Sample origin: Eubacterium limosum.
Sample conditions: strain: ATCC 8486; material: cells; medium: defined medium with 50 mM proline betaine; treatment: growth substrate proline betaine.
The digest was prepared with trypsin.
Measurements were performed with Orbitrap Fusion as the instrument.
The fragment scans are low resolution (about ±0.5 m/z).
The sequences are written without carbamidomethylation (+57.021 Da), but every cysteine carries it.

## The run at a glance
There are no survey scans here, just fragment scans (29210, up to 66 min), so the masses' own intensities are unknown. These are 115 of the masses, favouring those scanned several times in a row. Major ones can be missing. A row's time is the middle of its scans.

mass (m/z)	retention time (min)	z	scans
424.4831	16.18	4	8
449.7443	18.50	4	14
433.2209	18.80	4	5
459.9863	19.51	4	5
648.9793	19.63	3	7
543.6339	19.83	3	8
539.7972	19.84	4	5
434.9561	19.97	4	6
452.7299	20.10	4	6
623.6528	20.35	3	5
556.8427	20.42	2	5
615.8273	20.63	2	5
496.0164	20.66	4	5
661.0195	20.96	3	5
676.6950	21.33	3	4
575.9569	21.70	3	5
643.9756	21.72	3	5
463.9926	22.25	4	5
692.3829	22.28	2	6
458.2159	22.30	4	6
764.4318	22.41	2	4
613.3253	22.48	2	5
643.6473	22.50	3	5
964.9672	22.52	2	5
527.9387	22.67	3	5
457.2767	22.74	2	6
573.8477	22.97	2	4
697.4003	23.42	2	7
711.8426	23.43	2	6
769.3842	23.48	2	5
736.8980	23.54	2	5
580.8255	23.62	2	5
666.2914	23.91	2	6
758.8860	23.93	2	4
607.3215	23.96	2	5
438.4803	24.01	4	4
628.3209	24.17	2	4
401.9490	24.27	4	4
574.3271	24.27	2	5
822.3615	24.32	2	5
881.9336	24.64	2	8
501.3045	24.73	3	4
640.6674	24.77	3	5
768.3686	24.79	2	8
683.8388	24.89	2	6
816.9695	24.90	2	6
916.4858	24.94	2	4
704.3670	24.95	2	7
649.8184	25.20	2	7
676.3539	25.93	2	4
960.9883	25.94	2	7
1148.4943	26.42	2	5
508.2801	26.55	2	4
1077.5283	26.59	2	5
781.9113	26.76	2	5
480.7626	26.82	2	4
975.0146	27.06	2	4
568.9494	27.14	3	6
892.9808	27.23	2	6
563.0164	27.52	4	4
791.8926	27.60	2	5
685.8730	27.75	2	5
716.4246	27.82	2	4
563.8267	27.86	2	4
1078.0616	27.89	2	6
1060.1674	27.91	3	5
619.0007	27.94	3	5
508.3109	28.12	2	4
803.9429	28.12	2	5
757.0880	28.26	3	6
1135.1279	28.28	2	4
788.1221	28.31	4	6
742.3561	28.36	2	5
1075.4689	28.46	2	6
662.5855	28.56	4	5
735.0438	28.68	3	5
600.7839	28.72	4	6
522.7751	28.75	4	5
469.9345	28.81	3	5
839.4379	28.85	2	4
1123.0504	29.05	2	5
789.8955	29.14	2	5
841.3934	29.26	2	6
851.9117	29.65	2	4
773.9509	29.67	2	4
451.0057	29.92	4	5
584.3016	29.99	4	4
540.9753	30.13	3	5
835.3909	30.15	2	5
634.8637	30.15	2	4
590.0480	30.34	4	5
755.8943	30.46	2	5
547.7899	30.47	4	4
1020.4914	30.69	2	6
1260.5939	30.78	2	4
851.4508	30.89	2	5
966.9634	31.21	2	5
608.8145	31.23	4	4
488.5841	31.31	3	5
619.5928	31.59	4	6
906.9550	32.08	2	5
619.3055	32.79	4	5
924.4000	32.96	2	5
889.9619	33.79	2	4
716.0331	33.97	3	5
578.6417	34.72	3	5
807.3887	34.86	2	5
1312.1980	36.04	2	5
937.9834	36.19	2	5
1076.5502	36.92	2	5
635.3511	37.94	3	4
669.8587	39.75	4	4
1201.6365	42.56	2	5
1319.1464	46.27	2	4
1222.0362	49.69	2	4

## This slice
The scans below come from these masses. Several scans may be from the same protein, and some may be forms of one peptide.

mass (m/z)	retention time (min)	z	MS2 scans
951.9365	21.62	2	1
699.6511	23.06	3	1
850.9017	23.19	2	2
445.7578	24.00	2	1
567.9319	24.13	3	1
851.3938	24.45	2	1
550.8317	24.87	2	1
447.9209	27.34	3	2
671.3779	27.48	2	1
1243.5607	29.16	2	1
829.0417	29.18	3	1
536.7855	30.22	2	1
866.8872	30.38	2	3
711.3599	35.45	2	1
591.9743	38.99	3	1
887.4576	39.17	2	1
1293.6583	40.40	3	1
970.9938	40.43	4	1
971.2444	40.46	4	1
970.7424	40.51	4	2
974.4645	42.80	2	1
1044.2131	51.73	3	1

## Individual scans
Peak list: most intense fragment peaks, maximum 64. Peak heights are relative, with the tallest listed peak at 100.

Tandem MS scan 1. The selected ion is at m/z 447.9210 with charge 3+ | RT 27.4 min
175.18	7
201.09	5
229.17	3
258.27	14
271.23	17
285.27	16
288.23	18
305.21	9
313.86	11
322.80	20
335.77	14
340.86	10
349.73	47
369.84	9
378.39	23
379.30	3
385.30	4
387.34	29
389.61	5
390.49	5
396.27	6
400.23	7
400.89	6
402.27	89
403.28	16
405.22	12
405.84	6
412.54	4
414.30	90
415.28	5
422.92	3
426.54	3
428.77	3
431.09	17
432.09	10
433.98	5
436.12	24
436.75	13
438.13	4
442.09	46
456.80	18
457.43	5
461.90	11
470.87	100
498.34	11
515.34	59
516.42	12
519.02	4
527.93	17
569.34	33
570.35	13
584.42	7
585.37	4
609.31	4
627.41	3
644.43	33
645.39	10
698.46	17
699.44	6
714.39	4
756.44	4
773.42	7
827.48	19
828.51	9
Ion assignments:
175.18,y1
288.23,y2
402.27,y3
515.34,y4
258.27,y4(2+)
644.43,y5
322.80,y5(2+)
773.42,y6
387.34,y6(2+)
422.92,y7(2+)
498.34,b4
569.34,b5
285.27,b5(2+)
698.46,b6
349.73,b6(2+)
827.48,b7
414.30,b7(2+)
470.87,b8(2+)
584.42,b10(2+)
271.23,y2-17
627.41,y5-17
313.86,y5-18(2+)
756.44,y6-17
378.39,y6-18(2+)
340.86,b6-18(2+)
405.22,b7-18(2+)
461.90,b8-18(2+)
527.93,b9(2+) or y9-18(2+)
442.09,prec-18(3+)
403.28,y3 iso1
516.42,y4 iso1
570.35,b5 iso1
645.39,y5 iso1
699.44,b6 iso1
828.51,b7 iso1
Best match: IRDLAEELNLR (0.99)
Protein: AAA family ATPase (B2M23_08370, A0AAC9QU19)

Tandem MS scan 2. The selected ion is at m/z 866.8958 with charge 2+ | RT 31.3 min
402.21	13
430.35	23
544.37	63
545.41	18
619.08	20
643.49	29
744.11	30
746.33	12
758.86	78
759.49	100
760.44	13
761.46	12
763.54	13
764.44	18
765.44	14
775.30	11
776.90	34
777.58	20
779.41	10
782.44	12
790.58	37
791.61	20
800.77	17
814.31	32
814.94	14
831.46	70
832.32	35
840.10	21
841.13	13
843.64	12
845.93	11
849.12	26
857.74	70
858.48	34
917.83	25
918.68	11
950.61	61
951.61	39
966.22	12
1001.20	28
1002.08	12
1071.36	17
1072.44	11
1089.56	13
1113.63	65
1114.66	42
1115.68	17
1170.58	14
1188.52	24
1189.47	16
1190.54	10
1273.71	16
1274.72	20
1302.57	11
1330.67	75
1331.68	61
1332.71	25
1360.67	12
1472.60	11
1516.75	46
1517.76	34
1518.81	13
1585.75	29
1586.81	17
Ion assignments:
430.35,y4
544.37,y5
643.49,y6
790.58,y7
950.61,y8
1113.63,y9
1273.71,y10
1330.67,y11
1516.75,y13
758.86,y13(2+)
402.21,b4
782.44,b7
1089.56,b9
1188.52,b10
1302.57,b11
1472.60,b13
1585.75,b14
1071.36,b9-18
1170.58,b10-18
857.74,prec-18(2+)
545.41,y5 iso1
791.61,y7 iso1
951.61,y8 iso1
1114.66,y9 iso1
1189.47,b10 iso1
1331.68,y11 iso1
1517.76,y13 iso1
1586.81,b14 iso1
Best match: SQGEGCYCFVNGLLK as its M+1 isotope (0.99)
Protein: AAA family ATPase (B2M23_08370, A0AAC9QU19)

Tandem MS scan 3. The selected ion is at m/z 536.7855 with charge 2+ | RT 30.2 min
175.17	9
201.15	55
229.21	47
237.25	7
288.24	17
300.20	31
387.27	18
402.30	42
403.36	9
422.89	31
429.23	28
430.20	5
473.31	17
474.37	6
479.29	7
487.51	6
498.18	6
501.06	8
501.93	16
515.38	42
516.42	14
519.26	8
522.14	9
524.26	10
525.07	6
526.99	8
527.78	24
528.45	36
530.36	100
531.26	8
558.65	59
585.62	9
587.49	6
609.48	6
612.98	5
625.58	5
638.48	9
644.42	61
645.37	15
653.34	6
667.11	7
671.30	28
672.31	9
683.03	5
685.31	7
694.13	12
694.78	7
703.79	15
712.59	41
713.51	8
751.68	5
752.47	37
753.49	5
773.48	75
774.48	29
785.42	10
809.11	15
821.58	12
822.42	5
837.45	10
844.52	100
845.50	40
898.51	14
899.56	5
Compared with scan 1, the neutral mass is about 269.18 Da lighter. Recurring here: scan 1's y1, y2, y3, y4, y5, y6, y6(2+) and y7(2+). Moved by the same mass: scan 1's b4 to 229.21 (b2 here), b5 to 300.20 (b3 here), b6 to 429.23 (b4 here).
Ion assignments:
175.17,y1
288.24,y2
402.30,y3
515.38,y4
644.42,y5
773.48,y6
387.27,y6(2+)
844.52,y7
422.89,y7(2+)
479.29,y8(2+)
229.21,b2
300.20,b3
429.23,b4
671.30,b6
785.42,b7
898.51,b8
653.34,b6-18
201.15,a2
527.78,prec-18(2+)
403.36,y3 iso1
430.20,b4 iso1
516.42,y4 iso1
645.37,y5 iso1
672.31,b6 iso1
774.48,y6 iso1
845.50,y7 iso1
899.56,b8 iso1
Best match: DLAEELNLR (0.99)
Protein: AAA family ATPase (B2M23_08370, A0AAC9QU19)

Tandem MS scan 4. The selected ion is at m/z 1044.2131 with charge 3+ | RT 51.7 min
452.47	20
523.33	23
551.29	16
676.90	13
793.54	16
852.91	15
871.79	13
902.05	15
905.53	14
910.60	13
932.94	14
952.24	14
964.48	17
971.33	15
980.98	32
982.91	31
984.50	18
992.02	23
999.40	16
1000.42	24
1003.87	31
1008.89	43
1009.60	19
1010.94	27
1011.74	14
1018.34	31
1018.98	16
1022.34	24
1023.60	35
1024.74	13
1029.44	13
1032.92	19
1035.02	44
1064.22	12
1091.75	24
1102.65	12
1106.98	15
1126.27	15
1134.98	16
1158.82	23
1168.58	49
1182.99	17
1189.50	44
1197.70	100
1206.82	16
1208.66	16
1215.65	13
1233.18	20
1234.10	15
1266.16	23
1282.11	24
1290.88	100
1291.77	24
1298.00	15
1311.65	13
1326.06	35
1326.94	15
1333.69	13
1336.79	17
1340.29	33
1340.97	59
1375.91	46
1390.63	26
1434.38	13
Ion assignments:
910.60,y8
1009.60,y9
1003.87,y18(2+)
1197.70,y22(2+)
1233.18,y23(2+)
1290.88,y24(2+)
1340.29,y25(2+)
1375.91,y26(2+)
452.47,b5
551.29,b6
932.94,b19(2+)
1333.69,b14-18
523.33,a6
Best match: GPILAVDADSNANLNEVLGEEVELTIGHIK (0.90)
Protein: AAA family ATPase (B2M23_08370, A0AAC9QU19)

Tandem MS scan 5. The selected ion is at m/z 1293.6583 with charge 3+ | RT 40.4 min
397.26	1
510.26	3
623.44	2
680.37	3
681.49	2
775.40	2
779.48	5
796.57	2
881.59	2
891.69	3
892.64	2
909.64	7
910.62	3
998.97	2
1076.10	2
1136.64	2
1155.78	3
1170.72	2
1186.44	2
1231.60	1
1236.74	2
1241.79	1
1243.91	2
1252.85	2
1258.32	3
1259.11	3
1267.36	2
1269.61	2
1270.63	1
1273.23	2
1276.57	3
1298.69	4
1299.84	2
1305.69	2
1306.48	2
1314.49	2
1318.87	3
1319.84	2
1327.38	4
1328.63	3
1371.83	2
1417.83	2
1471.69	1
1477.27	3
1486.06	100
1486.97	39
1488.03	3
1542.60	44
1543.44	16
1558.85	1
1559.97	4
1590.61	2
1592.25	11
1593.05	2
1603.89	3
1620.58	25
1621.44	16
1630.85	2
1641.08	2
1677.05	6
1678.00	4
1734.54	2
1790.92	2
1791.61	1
Ion assignments:
1298.69,y12
1136.64,y20(2+)
1314.49,y23(2+)
1486.06,y26(2+)
1542.60,y27(2+)
1620.58,y29(2+)
1677.05,y30(2+)
1790.92,y32(2+)
796.57,b8
909.64,b9
510.26,b5-17
680.37,b7-17
779.48,b8-17
1592.25,y28(2+) or b29-18(2+)
910.62,b9 iso1
1299.84,y12 iso1
Best match: QGLDLLGVIPMDQQVFEYDAYGKPLVTLPEDSTAR (0.90)
Protein: AAA family ATPase (B2M23_08370, A0AAC9QU19)

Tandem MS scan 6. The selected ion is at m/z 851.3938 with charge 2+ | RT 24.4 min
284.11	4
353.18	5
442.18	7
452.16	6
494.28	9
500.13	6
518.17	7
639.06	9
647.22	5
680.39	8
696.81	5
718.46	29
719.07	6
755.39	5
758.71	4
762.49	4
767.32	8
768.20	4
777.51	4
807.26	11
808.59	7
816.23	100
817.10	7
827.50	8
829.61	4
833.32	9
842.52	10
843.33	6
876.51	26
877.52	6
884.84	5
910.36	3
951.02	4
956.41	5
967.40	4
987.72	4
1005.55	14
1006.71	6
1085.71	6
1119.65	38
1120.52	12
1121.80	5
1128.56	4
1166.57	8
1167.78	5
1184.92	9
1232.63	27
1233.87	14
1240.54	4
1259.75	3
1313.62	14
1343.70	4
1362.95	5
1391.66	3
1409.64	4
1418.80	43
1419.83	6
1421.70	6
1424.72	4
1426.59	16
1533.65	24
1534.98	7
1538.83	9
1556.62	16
Ion assignments:
518.17,y4
647.22,y5
718.46,y6
876.51,y8
1005.55,y9
1119.65,y10
1232.63,y11
1418.80,y13
1533.65,y14
767.32,y14(2+)
816.23,y15(2+)
284.11,b3
1313.62,b13
1426.59,b14
494.28,y9-18(2+)
1343.70,y12-18
452.16,b5-18
680.39,b7-17
808.59,b8-18
967.40,b10-17
1166.57,b12-18
1409.64,b14-17
1538.83,b15-17
442.18,a5
956.41,a10
842.52,prec-18(2+)
877.52,y8 iso1
1006.71,y9 iso1
1120.52,y10 iso1
1419.83,y13 iso1
Best match: APN(+0.98)GELNEGTAEEIEK (0.90)
Protein: AAA family ATPase (B2M23_08370, A0AAC9QU19)

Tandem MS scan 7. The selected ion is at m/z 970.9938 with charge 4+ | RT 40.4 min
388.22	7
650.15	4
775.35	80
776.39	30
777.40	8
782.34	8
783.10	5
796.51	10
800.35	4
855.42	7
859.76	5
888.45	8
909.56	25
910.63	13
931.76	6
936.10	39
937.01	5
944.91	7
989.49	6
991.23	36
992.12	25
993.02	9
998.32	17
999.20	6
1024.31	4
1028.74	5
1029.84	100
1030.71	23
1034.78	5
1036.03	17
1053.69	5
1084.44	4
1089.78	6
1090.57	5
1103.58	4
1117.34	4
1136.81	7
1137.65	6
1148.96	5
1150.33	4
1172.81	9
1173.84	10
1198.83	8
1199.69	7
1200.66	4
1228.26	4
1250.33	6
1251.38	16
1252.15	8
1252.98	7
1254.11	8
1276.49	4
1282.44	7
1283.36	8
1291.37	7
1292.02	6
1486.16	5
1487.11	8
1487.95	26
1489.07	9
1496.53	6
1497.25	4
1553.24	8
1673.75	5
Ion assignments:
775.35,y7
388.22,y7(2+)
888.45,y8
998.32,y18(2+)
1136.81,y20(2+)
1250.33,y22(2+)
991.23,y26(3+)
1251.38,y34(3+)
796.51,b8
909.56,b9
1024.31,b18(2+)
1117.34,b20(2+)
1198.83,b21(2+)
1291.37,b23(2+)
1496.53,b27(2+)
1553.24,b28(2+)
776.39,y7 iso1
910.63,b9 iso1
Best match: QGLDLLGVIPMDQQVFEYDAYGKPLVTLPEDSTAR as its M+2 isotope (0.85); else other (0.15)
Protein: AAA family ATPase (B2M23_08370, A0AAC9QU19)

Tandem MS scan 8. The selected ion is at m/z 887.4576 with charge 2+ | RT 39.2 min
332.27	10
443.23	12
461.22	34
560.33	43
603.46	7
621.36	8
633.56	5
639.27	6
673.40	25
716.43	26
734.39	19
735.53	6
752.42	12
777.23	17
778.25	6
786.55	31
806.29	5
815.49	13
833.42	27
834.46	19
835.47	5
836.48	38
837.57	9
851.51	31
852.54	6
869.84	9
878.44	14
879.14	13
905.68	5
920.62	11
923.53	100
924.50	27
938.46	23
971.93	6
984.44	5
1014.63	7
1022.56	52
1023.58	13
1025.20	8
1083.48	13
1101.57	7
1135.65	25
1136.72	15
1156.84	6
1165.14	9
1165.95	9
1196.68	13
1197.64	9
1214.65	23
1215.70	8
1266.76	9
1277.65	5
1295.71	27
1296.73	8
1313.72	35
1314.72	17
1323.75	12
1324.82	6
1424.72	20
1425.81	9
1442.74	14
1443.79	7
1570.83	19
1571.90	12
Ion assignments:
461.22,y4
560.33,y5
673.40,y6
836.48,y7
923.53,y8
1022.56,y9
1135.65,y10
1266.76,y11
1323.75,y12
786.55,y14(2+)
639.27,b6
752.42,b7
851.51,b8
938.46,b9
1101.57,b10
1214.65,b11
1313.72,b12
1442.74,b13
1570.83,b14
443.23,y4-18
621.36,b6-18
734.39,b7-18
833.42,b8-18
1083.48,b10-18
1196.68,b11-18
1295.71,b12-18
332.27,y3 or b3-18
1424.72,y13 or b13-18
878.44,prec-18(2+)
735.53,b7-18 iso1
837.57,y7 iso1
852.54,b8 iso1
924.50,y8 iso1
1023.58,y9 iso1
1136.72,y10 iso1
1197.64,b11-18 iso1
1215.70,b11 iso1
1296.73,b12-18 iso1
1314.72,b12 iso1
1324.82,y12 iso1
1443.79,b13 iso1
Best match: TTFTGMLVSYLVEQGK (0.99)
Protein: AAA family ATPase (B2M23_08370, A0AAC9QU19)

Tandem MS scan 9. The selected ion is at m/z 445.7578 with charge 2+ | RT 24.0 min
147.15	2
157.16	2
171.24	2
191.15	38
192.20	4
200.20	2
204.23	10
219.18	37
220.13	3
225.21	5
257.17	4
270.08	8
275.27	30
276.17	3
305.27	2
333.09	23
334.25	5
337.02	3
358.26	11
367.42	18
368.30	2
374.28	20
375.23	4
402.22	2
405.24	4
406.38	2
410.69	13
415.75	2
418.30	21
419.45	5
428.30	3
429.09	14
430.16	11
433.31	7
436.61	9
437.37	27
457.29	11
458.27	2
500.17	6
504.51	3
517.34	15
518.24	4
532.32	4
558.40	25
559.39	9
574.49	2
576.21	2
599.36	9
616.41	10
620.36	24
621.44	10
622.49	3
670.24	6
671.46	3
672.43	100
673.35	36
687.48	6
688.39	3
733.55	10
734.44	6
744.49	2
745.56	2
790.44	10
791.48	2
Ion assignments:
147.15,y1
204.23,y2
275.27,y3
374.28,y4
558.40,y6
672.43,y7
219.18,b2
333.09,b3
517.34,b5
616.41,b6
687.48,b7
744.49,b8
257.17,y3-18
599.36,b6-17
191.15,a2
305.27,a3
418.30,a4
436.61,prec-18(2+)
375.23,y4 iso1
518.24,b5 iso1
559.39,y6 iso1
673.35,y7 iso1
688.39,b7 iso1
Best match: AFNIAVAGK (0.99)
Protein: AAA family ATPase (B2M23_08370, A0AAC9QU19)

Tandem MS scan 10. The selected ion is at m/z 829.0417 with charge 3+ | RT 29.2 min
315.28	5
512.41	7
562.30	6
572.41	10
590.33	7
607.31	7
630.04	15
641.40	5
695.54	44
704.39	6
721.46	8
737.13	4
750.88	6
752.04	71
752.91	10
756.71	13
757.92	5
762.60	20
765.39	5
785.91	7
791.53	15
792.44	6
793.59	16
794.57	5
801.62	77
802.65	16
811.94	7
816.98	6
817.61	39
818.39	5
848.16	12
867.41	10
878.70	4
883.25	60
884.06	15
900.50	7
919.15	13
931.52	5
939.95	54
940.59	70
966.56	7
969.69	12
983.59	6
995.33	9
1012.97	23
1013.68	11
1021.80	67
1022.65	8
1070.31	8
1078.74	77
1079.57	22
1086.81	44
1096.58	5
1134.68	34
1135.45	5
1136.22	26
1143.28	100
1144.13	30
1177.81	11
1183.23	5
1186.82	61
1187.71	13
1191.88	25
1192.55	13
Ion assignments:
512.41,y4
641.40,y5
900.50,y8
572.41,y10(2+)
630.04,y11(2+)
695.54,y12(2+)
752.04,y13(2+)
801.62,y14(2+)
883.25,y15(2+)
939.95,y16(2+)
1021.80,y17(2+)
1078.74,y18(2+)
1143.28,y19(2+)
762.60,y19(3+)
1186.82,y20(2+)
791.53,y20(3+)
607.31,b5
721.46,b6
983.59,b8
1096.58,b9
793.59,b13(2+)
590.33,b5-17
867.41,b7-17
966.56,b8-17
Best match: LSENYNYVIMDNEAGMEHISR (0.99)
Protein: AAA family ATPase (B2M23_08370, A0AAC9QU19)

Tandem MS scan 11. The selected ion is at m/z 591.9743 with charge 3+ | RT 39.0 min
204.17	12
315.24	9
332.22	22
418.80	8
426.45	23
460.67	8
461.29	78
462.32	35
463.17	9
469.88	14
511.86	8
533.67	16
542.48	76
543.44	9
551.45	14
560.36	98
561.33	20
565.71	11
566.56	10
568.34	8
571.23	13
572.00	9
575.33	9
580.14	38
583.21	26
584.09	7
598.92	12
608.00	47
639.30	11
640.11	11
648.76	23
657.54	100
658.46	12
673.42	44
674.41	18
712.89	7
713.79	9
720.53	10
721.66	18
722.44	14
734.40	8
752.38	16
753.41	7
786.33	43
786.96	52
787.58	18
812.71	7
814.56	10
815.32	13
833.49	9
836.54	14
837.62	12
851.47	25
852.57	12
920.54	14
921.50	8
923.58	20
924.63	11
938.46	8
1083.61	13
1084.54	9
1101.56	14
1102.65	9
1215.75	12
Same neutral mass as scan 8, in a different charge state and at about the same time. The peaks in common include scan 8's b8, b9, b10, y4, y5, y6, y7 and y8.
Ion assignments:
204.17,y2
332.22,y3
461.29,y4
560.36,y5
673.42,y6
836.54,y7
418.80,y7(2+)
923.58,y8
511.86,y9(2+)
568.34,y10(2+)
639.30,b6
752.38,b7
851.47,b8
426.45,b8(2+)
938.46,b9
469.88,b9(2+)
1101.56,b10
551.45,b10(2+)
608.00,b11(2+)
657.54,b12(2+)
814.56,b15(2+)
315.24,y3-17
734.40,b7-18
833.49,b8-18
920.54,b9-18
460.67,b9-18(2+)
1083.61,b10-18
542.48,b10-18(2+)
598.92,b11-18(2+)
786.33,y14(2+) or b14(2+)
561.33,y5 iso1
674.41,y6 iso1
753.41,b7 iso1
852.57,b8 iso1
921.50,b9-18 iso1
924.63,y8 iso1
1084.54,b10-18 iso1
1102.65,b10 iso1
Best match: TTFTGMLVSYLVEQGK (0.99)
Protein: AAA family ATPase (B2M23_08370, A0AAC9QU19)

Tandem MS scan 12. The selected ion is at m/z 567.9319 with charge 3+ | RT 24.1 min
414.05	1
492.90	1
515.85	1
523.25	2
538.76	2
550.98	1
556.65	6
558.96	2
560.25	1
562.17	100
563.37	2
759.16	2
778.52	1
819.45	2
Ion assignments:
562.17,prec-18(3+)
Best match: APN(+0.98)GELNEGTAEEIEK (0.50); else other (0.50)
Protein: AAA family ATPase (B2M23_08370, A0AAC9QU19), if the peptide is right

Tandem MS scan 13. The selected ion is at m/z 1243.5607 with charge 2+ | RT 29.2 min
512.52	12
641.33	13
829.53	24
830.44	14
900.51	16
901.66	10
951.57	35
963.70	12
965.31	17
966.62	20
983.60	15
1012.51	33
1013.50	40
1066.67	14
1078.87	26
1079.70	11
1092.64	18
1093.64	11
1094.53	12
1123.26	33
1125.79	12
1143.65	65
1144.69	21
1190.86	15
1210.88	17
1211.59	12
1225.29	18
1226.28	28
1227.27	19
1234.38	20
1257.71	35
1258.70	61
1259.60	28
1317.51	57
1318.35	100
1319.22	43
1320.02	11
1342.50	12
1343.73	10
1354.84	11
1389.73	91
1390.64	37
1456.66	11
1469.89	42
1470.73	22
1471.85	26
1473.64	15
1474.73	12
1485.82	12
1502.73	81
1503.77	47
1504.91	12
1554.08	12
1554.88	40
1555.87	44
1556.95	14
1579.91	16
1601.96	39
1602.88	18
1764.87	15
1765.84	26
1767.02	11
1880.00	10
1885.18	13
Ion assignments:
512.52,y4
641.33,y5
829.53,y7
900.51,y8
1143.65,y10
1258.70,y11
1389.73,y12
1502.73,y13
1601.96,y14
1764.87,y15
1078.87,y18(2+)
983.60,b8
1456.66,b12
1485.82,y13-17
966.62,b8-17
1234.38,prec-18(2+)
830.44,y7 iso1
901.66,y8 iso1
1144.69,y10 iso1
1259.60,y11 iso1
1390.64,y12 iso1
1503.77,y13 iso1
1602.88,y14 iso1
Best match: LSENYNYVIMDNEAGMEHISR as its M+1 isotope (0.99)
Protein: AAA family ATPase (B2M23_08370, A0AAC9QU19)

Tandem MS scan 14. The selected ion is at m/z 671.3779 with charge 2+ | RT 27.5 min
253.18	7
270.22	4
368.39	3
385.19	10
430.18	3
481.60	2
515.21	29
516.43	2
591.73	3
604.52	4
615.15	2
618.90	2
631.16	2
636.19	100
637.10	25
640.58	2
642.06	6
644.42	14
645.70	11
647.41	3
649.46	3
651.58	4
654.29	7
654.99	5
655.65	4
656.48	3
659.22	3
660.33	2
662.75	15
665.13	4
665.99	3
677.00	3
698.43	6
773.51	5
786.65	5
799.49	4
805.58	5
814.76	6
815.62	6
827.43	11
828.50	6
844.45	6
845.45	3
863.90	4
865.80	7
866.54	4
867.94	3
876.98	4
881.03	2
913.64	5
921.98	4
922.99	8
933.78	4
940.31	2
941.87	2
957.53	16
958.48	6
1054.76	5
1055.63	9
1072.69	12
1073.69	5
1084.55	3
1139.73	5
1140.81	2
Same neutral mass as scan 1, at another charge and at about the same time. Recurring here: that scan's b6, b7, y4, y5 and y6.
Ion assignments:
515.21,y4
644.42,y5
773.51,y6
844.45,y7
957.53,y8
1072.69,y9
385.19,b3
698.43,b6
827.43,b7
1055.63,y9-17
253.18,b2-17
828.50,b7 iso1
845.45,y7 iso1
958.48,y8 iso1
1073.69,y9 iso1
Best match: IRDLAEELNLR (0.99)
Protein: AAA family ATPase (B2M23_08370, A0AAC9QU19)

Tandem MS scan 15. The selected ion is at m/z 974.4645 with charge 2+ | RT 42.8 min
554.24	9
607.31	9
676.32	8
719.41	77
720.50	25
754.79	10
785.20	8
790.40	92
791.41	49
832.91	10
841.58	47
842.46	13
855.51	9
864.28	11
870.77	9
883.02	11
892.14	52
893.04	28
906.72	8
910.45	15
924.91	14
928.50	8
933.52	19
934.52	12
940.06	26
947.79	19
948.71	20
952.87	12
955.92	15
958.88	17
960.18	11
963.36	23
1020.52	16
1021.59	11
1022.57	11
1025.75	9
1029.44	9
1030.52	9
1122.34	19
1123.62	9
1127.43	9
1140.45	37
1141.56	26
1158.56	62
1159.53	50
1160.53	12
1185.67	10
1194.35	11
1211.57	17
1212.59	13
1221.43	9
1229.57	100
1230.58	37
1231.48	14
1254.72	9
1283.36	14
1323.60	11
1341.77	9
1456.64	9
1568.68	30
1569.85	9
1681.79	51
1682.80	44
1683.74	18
Ion assignments:
719.41,y6
790.40,y7
1020.52,y9
1254.72,y11
1341.77,y12
607.31,b6
928.50,b9
1029.44,b10
1158.56,b11
1229.57,b12
1568.68,b15
1681.79,b16
676.32,b7-18
910.45,b9-18
1140.45,b11-18
1211.57,b12-18
720.50,y6 iso1
791.41,y7 iso1
1021.59,y9 iso1
1141.56,b11-18 iso1
1159.53,b11 iso1
1212.59,b12-18 iso1
1230.58,b12 iso1
1569.85,b15 iso1
1682.80,b16 iso1
Best match: DATATFSSFTEAPEIITF (0.90)
Protein: NimC/NimA family protein (B2M23_18960, A0AAC9QWQ9)

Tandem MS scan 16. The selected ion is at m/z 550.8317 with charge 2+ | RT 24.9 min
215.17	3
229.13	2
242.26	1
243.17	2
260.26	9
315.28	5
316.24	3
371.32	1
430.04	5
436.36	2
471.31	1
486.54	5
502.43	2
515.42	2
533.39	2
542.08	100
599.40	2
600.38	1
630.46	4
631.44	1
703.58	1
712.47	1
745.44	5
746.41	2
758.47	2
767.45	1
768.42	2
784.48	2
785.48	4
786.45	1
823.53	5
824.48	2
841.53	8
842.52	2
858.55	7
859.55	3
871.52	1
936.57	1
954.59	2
Ion assignments:
260.26,y2
630.46,y5
745.44,y6
858.55,y7
430.04,y7(2+)
486.54,y8(2+)
471.31,b4
599.40,b5
712.47,b6
823.53,b7-18
215.17,a2
542.08,prec-18(2+)
631.44,y5 iso1
746.41,y6 iso1
859.55,y7 iso1
Best match: EIIDKLEIK (0.99)
Protein: AAA family ATPase (B2M23_08370, A0AAC9QU19)

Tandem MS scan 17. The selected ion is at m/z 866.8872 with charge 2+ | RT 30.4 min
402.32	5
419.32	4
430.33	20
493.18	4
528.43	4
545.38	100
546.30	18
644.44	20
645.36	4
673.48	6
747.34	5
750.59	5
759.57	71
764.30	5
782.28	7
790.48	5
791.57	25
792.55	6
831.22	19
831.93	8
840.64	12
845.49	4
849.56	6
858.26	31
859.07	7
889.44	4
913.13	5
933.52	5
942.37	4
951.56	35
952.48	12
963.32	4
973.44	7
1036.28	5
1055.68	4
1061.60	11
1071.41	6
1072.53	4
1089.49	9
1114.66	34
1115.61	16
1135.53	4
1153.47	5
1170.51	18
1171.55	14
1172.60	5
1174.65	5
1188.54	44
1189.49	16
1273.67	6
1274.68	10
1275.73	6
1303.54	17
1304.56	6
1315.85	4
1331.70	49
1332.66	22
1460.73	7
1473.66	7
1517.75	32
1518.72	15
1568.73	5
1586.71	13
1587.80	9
Ion assignments:
430.33,y4
545.38,y5
644.44,y6
791.57,y7
951.56,y8
1114.66,y9
1274.68,y10
1331.70,y11
1460.73,y12
1517.75,y13
759.57,y13(2+)
402.32,b4
782.28,b7
942.37,b8
1089.49,b9
1188.54,b10
1303.54,b11
1473.66,b13
1586.71,b14
528.43,y5-17
933.52,y8-18
764.30,b7-18
1071.41,b9-18
1170.51,b10-18
1568.73,b14-18
858.26,prec-18(2+)
546.30,y5 iso1
645.36,y6 iso1
792.55,y7 iso1
952.48,y8 iso1
1115.61,y9 iso1
1171.55,b10-18 iso1
1189.49,b10 iso1
1275.73,y10 iso1
1304.56,b11 iso1
1332.66,y11 iso1
1518.72,y13 iso1
1587.80,b14 iso1
Best match: SQGEGCYCFVN(+0.98)GLLK (0.99)
Protein: AAA family ATPase (B2M23_08370, A0AAC9QU19)

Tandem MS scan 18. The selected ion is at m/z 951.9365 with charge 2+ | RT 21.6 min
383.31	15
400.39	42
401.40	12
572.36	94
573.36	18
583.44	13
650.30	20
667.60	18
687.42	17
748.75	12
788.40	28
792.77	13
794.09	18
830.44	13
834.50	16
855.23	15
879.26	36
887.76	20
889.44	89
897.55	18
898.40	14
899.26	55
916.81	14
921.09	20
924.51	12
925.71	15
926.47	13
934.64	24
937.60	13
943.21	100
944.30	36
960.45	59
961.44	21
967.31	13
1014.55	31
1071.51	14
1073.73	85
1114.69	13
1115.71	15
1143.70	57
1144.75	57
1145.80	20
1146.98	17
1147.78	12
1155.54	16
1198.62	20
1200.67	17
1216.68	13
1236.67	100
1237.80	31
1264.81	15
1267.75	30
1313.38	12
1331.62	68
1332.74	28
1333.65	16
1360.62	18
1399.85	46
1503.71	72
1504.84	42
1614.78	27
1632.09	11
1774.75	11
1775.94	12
Ion assignments:
400.39,y3
572.36,y5
687.42,y6
788.40,y7
889.44,y8
960.45,y9
1073.73,y10
1236.67,y11
1399.85,y12
1614.78,y14
1774.75,y15
830.44,b6
1014.55,b8
1115.71,b9
1216.68,b10
1331.62,b11
1503.71,b13
383.31,y3-17
650.30,b5-17
1198.62,b10-18
943.21,prec-18(2+)
401.40,y3 iso1
573.36,y5 iso1
961.44,y9 iso1
1237.80,y11 iso1
1332.74,b11 iso1
1504.84,b13 iso1
1775.94,y15 iso1
Best match: KCNTYYLATTDGDQPR (0.99)
Protein: NimC/NimA family protein (B2M23_18960, A0AAC9QWQ9)

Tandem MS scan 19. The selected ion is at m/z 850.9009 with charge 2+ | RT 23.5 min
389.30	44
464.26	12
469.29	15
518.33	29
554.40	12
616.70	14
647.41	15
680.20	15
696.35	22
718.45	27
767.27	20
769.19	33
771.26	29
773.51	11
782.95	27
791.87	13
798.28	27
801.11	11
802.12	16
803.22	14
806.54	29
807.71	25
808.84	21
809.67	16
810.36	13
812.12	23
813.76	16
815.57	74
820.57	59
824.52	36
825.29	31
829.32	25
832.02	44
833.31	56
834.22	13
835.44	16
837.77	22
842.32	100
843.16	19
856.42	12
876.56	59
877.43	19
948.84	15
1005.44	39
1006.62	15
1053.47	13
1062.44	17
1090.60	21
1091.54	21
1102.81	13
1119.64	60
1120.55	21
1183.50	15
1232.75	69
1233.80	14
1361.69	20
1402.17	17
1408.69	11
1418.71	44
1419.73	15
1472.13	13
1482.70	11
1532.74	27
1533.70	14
Relative to scan 6, the neutral mass is about 0.99 Da lighter. Shared peaks include scan 6's y4, y5, y6, y8, y9, y10, y11 and y13.
Ion assignments:
389.30,y3
518.33,y4
647.41,y5
718.45,y6
876.56,y8
1005.44,y9
1119.64,y10
1232.75,y11
1361.69,y12
1418.71,y13
1532.74,y14
815.57,y15(2+)
469.29,b5
696.35,b7
1183.50,b12
1408.69,b14-17
554.40,a6
842.32,prec-18(2+)
877.43,y8 iso1
1006.62,y9 iso1
1120.55,y10 iso1
1233.80,y11 iso1
1419.73,y13 iso1
1533.70,y14 iso1
Best match: APNGELNEGTAEEIEK (0.99)
Protein: AAA family ATPase (B2M23_08370, A0AAC9QU19)

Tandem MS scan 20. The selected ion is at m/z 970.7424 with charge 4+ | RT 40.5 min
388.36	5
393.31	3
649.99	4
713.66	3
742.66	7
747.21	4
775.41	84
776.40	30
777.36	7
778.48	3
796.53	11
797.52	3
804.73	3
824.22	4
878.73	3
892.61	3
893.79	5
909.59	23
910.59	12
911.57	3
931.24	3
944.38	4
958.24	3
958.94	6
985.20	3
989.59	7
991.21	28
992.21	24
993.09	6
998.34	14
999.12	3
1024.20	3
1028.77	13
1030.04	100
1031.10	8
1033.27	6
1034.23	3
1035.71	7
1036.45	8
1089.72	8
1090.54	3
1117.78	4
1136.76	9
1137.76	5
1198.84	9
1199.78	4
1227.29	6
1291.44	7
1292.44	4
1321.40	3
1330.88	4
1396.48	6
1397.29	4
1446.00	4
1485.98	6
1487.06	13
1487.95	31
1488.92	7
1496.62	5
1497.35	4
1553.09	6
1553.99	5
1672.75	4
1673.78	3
Ion assignments:
775.41,y7
388.36,y7(2+)
649.99,y12(2+)
742.66,y14(2+)
998.34,y18(2+)
1136.76,y20(2+)
1485.98,y26(2+)
991.21,y26(3+)
1028.77,y27(3+)
796.53,b8
909.59,b9
1024.20,b18(2+)
1198.84,b21(2+)
1227.29,b22(2+)
1291.44,b23(2+)
1396.48,b25(2+)
1446.00,b26(2+)
1553.09,b28(2+)
892.61,b9-17
776.40,y7 iso1
797.52,b8 iso1
910.59,b9 iso1
Best match: QGLDLLGVIPMDQQVFEYDAYGKPLVTLPEDSTAR as its M+1 isotope (0.75); else QGLDLLGVIPMDQ(+0.98)QVFEYDAYGKPLVTLPEDSTAR (0.05); else QGLDLLGVIPMDQQ(+0.98)VFEYDAYGKPLVTLPEDSTAR (0.05); else other (0.15)
Protein: AAA family ATPase (B2M23_08370, A0AAC9QU19)

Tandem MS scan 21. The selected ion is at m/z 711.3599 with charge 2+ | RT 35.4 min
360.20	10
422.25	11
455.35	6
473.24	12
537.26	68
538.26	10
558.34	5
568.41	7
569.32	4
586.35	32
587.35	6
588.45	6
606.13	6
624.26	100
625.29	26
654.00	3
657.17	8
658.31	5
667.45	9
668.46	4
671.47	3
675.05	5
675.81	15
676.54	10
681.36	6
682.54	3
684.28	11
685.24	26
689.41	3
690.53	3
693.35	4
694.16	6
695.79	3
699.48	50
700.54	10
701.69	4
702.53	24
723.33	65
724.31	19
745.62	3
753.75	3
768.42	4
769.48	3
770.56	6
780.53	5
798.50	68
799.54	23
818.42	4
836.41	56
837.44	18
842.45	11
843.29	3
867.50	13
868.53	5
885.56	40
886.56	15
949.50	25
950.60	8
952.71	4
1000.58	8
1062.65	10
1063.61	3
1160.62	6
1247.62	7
Ion assignments:
422.25,y3
537.26,y4
624.26,y5
723.33,y6
836.41,y7
949.50,y8
1062.65,y9
588.45,y10(2+)
360.20,b3
473.24,b4
586.35,b5
699.48,b6
798.50,b7
885.56,b8
1000.58,b9
1160.62,b10
1247.62,b11
818.42,y7-18
455.35,b4-18
568.41,b5-18
681.36,b6-18
780.53,b7-18
867.50,b8-18
558.34,a5
671.47,a6
770.56,a7
702.53,prec-18(2+)
538.26,y4 iso1
587.35,b5 iso1
625.29,y5 iso1
682.54,b6-18 iso1
700.54,b6 iso1
724.31,y6 iso1
799.54,b7 iso1
837.44,y7 iso1
868.53,b8-18 iso1
886.56,b8 iso1
950.60,y8 iso1
1063.61,y9 iso1
Best match: MDILLLVSDCSR (0.99)
Protein: AAA family ATPase (B2M23_08370, A0AAC9QU19)

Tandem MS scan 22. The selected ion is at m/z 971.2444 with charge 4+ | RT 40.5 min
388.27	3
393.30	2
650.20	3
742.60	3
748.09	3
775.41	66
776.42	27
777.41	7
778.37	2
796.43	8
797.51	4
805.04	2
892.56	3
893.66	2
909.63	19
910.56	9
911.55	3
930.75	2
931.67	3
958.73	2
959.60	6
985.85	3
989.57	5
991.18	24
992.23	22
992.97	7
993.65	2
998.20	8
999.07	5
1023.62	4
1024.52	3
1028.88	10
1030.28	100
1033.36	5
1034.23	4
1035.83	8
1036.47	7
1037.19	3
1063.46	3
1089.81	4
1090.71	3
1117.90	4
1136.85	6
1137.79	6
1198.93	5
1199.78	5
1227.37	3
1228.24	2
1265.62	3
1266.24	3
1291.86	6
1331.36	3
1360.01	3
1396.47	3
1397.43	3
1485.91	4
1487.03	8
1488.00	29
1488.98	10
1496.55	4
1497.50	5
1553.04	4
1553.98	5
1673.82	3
Ion assignments:
775.41,y7
388.27,y7(2+)
742.60,y14(2+)
1136.85,y20(2+)
1485.91,y26(2+)
991.18,y26(3+)
1028.88,y27(3+)
796.43,b8
909.63,b9
1137.79,b11
1227.37,b22(2+)
1396.47,b25(2+)
1496.55,b27(2+)
1553.04,b28(2+)
892.56,b9-17
776.42,y7 iso1
797.51,b8 iso1
910.56,b9 iso1
Best match: QGLDLLGVIPMDQQVFEYDAYGKPLVTLPEDSTAR as its M+3 isotope (0.70); else QGLDLLGVIPMDQ(+0.98)QVFEYDAYGKPLVTLPEDSTAR as its M+2 isotope (0.10); else QGLDLLGVIPMDQQ(+0.98)VFEYDAYGKPLVTLPEDSTAR as its M+2 isotope (0.10); else other (0.10)
Protein: AAA family ATPase (B2M23_08370, A0AAC9QU19)

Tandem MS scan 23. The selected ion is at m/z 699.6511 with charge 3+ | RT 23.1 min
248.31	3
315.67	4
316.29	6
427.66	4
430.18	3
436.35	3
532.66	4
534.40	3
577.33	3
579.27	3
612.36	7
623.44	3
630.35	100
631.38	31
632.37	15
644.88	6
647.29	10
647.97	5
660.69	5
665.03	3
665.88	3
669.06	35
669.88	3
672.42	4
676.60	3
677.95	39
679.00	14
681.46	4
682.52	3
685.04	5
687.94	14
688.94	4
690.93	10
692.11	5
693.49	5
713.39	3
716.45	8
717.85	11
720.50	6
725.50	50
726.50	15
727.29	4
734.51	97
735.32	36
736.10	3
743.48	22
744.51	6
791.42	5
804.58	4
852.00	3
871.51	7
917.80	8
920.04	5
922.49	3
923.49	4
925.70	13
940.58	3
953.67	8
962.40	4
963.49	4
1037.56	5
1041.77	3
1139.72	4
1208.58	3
Ion assignments:
248.31,y2
630.35,y6
743.48,y7
871.51,y8
579.27,y11(2+)
644.88,y12(2+)
920.04,y17(2+)
940.58,b8
677.95,b12(2+)
734.51,b13(2+)
925.70,b17(2+)
612.36,y6-18
791.42,b7-18
922.49,b8-18
669.06,b12-18(2+)
725.50,b13-18(2+) or y7-18
631.38,y6 iso1
744.51,y7 iso1
Best match: EEVNHAEMDGNQLPPGMTK (0.99)
Protein: AAA family ATPase (B2M23_08370, A0AAC9QU19)

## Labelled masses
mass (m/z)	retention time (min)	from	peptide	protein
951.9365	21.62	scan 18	KCNTYYLATTDGDQPR	NimC/NimA family protein (A0AAC9QWQ9)
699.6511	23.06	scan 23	EEVNHAEMDGNQLPPGMTK	AAA family ATPase (A0AAC9QU19)
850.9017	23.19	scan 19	APNGELNEGTAEEIEK	AAA family ATPase (A0AAC9QU19)
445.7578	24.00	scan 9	AFNIAVAGK	AAA family ATPase (A0AAC9QU19)
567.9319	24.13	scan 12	APN(+0.98)GELNEGTAEEIEK (uncertain)	AAA family ATPase (A0AAC9QU19), if the peptide is right
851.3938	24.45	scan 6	APN(+0.98)GELNEGTAEEIEK	AAA family ATPase (A0AAC9QU19)
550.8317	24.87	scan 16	EIIDKLEIK	AAA family ATPase (A0AAC9QU19)
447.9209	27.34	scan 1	IRDLAEELNLR	AAA family ATPase (A0AAC9QU19)
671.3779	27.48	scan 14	IRDLAEELNLR	AAA family ATPase (A0AAC9QU19)
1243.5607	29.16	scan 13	LSENYNYVIMDNEAGMEHISR as its M+1 isotope	AAA family ATPase (A0AAC9QU19)
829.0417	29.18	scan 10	LSENYNYVIMDNEAGMEHISR	AAA family ATPase (A0AAC9QU19)
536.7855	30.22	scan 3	DLAEELNLR	AAA family ATPase (A0AAC9QU19)
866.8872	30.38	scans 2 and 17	SQGEGCYCFVNGLLK as its M+1 isotope	AAA family ATPase (A0AAC9QU19)
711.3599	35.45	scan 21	MDILLLVSDCSR	AAA family ATPase (A0AAC9QU19)
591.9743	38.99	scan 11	TTFTGMLVSYLVEQGK	AAA family ATPase (A0AAC9QU19)
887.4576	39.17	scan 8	TTFTGMLVSYLVEQGK	AAA family ATPase (A0AAC9QU19)
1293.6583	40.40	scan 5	QGLDLLGVIPMDQQVFEYDAYGKPLVTLPEDSTAR	AAA family ATPase (A0AAC9QU19)
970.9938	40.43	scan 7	QGLDLLGVIPMDQQVFEYDAYGKPLVTLPEDSTAR as its M+2 isotope	AAA family ATPase (A0AAC9QU19)
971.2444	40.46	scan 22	QGLDLLGVIPMDQQVFEYDAYGKPLVTLPEDSTAR as its M+3 isotope (uncertain)	AAA family ATPase (A0AAC9QU19)
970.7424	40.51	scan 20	QGLDLLGVIPMDQQVFEYDAYGKPLVTLPEDSTAR as its M+1 isotope (modification uncertain)	AAA family ATPase (A0AAC9QU19)
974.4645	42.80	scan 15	DATATFSSFTEAPEIITF	NimC/NimA family protein (A0AAC9QWQ9)
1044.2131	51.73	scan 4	GPILAVDADSNANLNEVLGEEVELTIGHIK	AAA family ATPase (A0AAC9QU19)

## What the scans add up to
- Scans 1, 2, 3, 4, 5, 6, 7, 8, 9, 10, 11, 13, 14, 16, 17, 19, 20, 21, 22 and 23: 12 peptides of AAA family ATPase (B2M23_08370, A0AAC9QU19). These scans cover residues 2-10, 16-80, 106-120, 126-146, 152-163, 172-182, 193-243 and 248-256 of its 256 residues. Scan 12 may belong here too.
- Scans 15 and 18: 2 peptides of NimC/NimA family protein (B2M23_18960, A0AAC9QWQ9). These scans cover residues 10-25 and 113-130 of its 130 residues.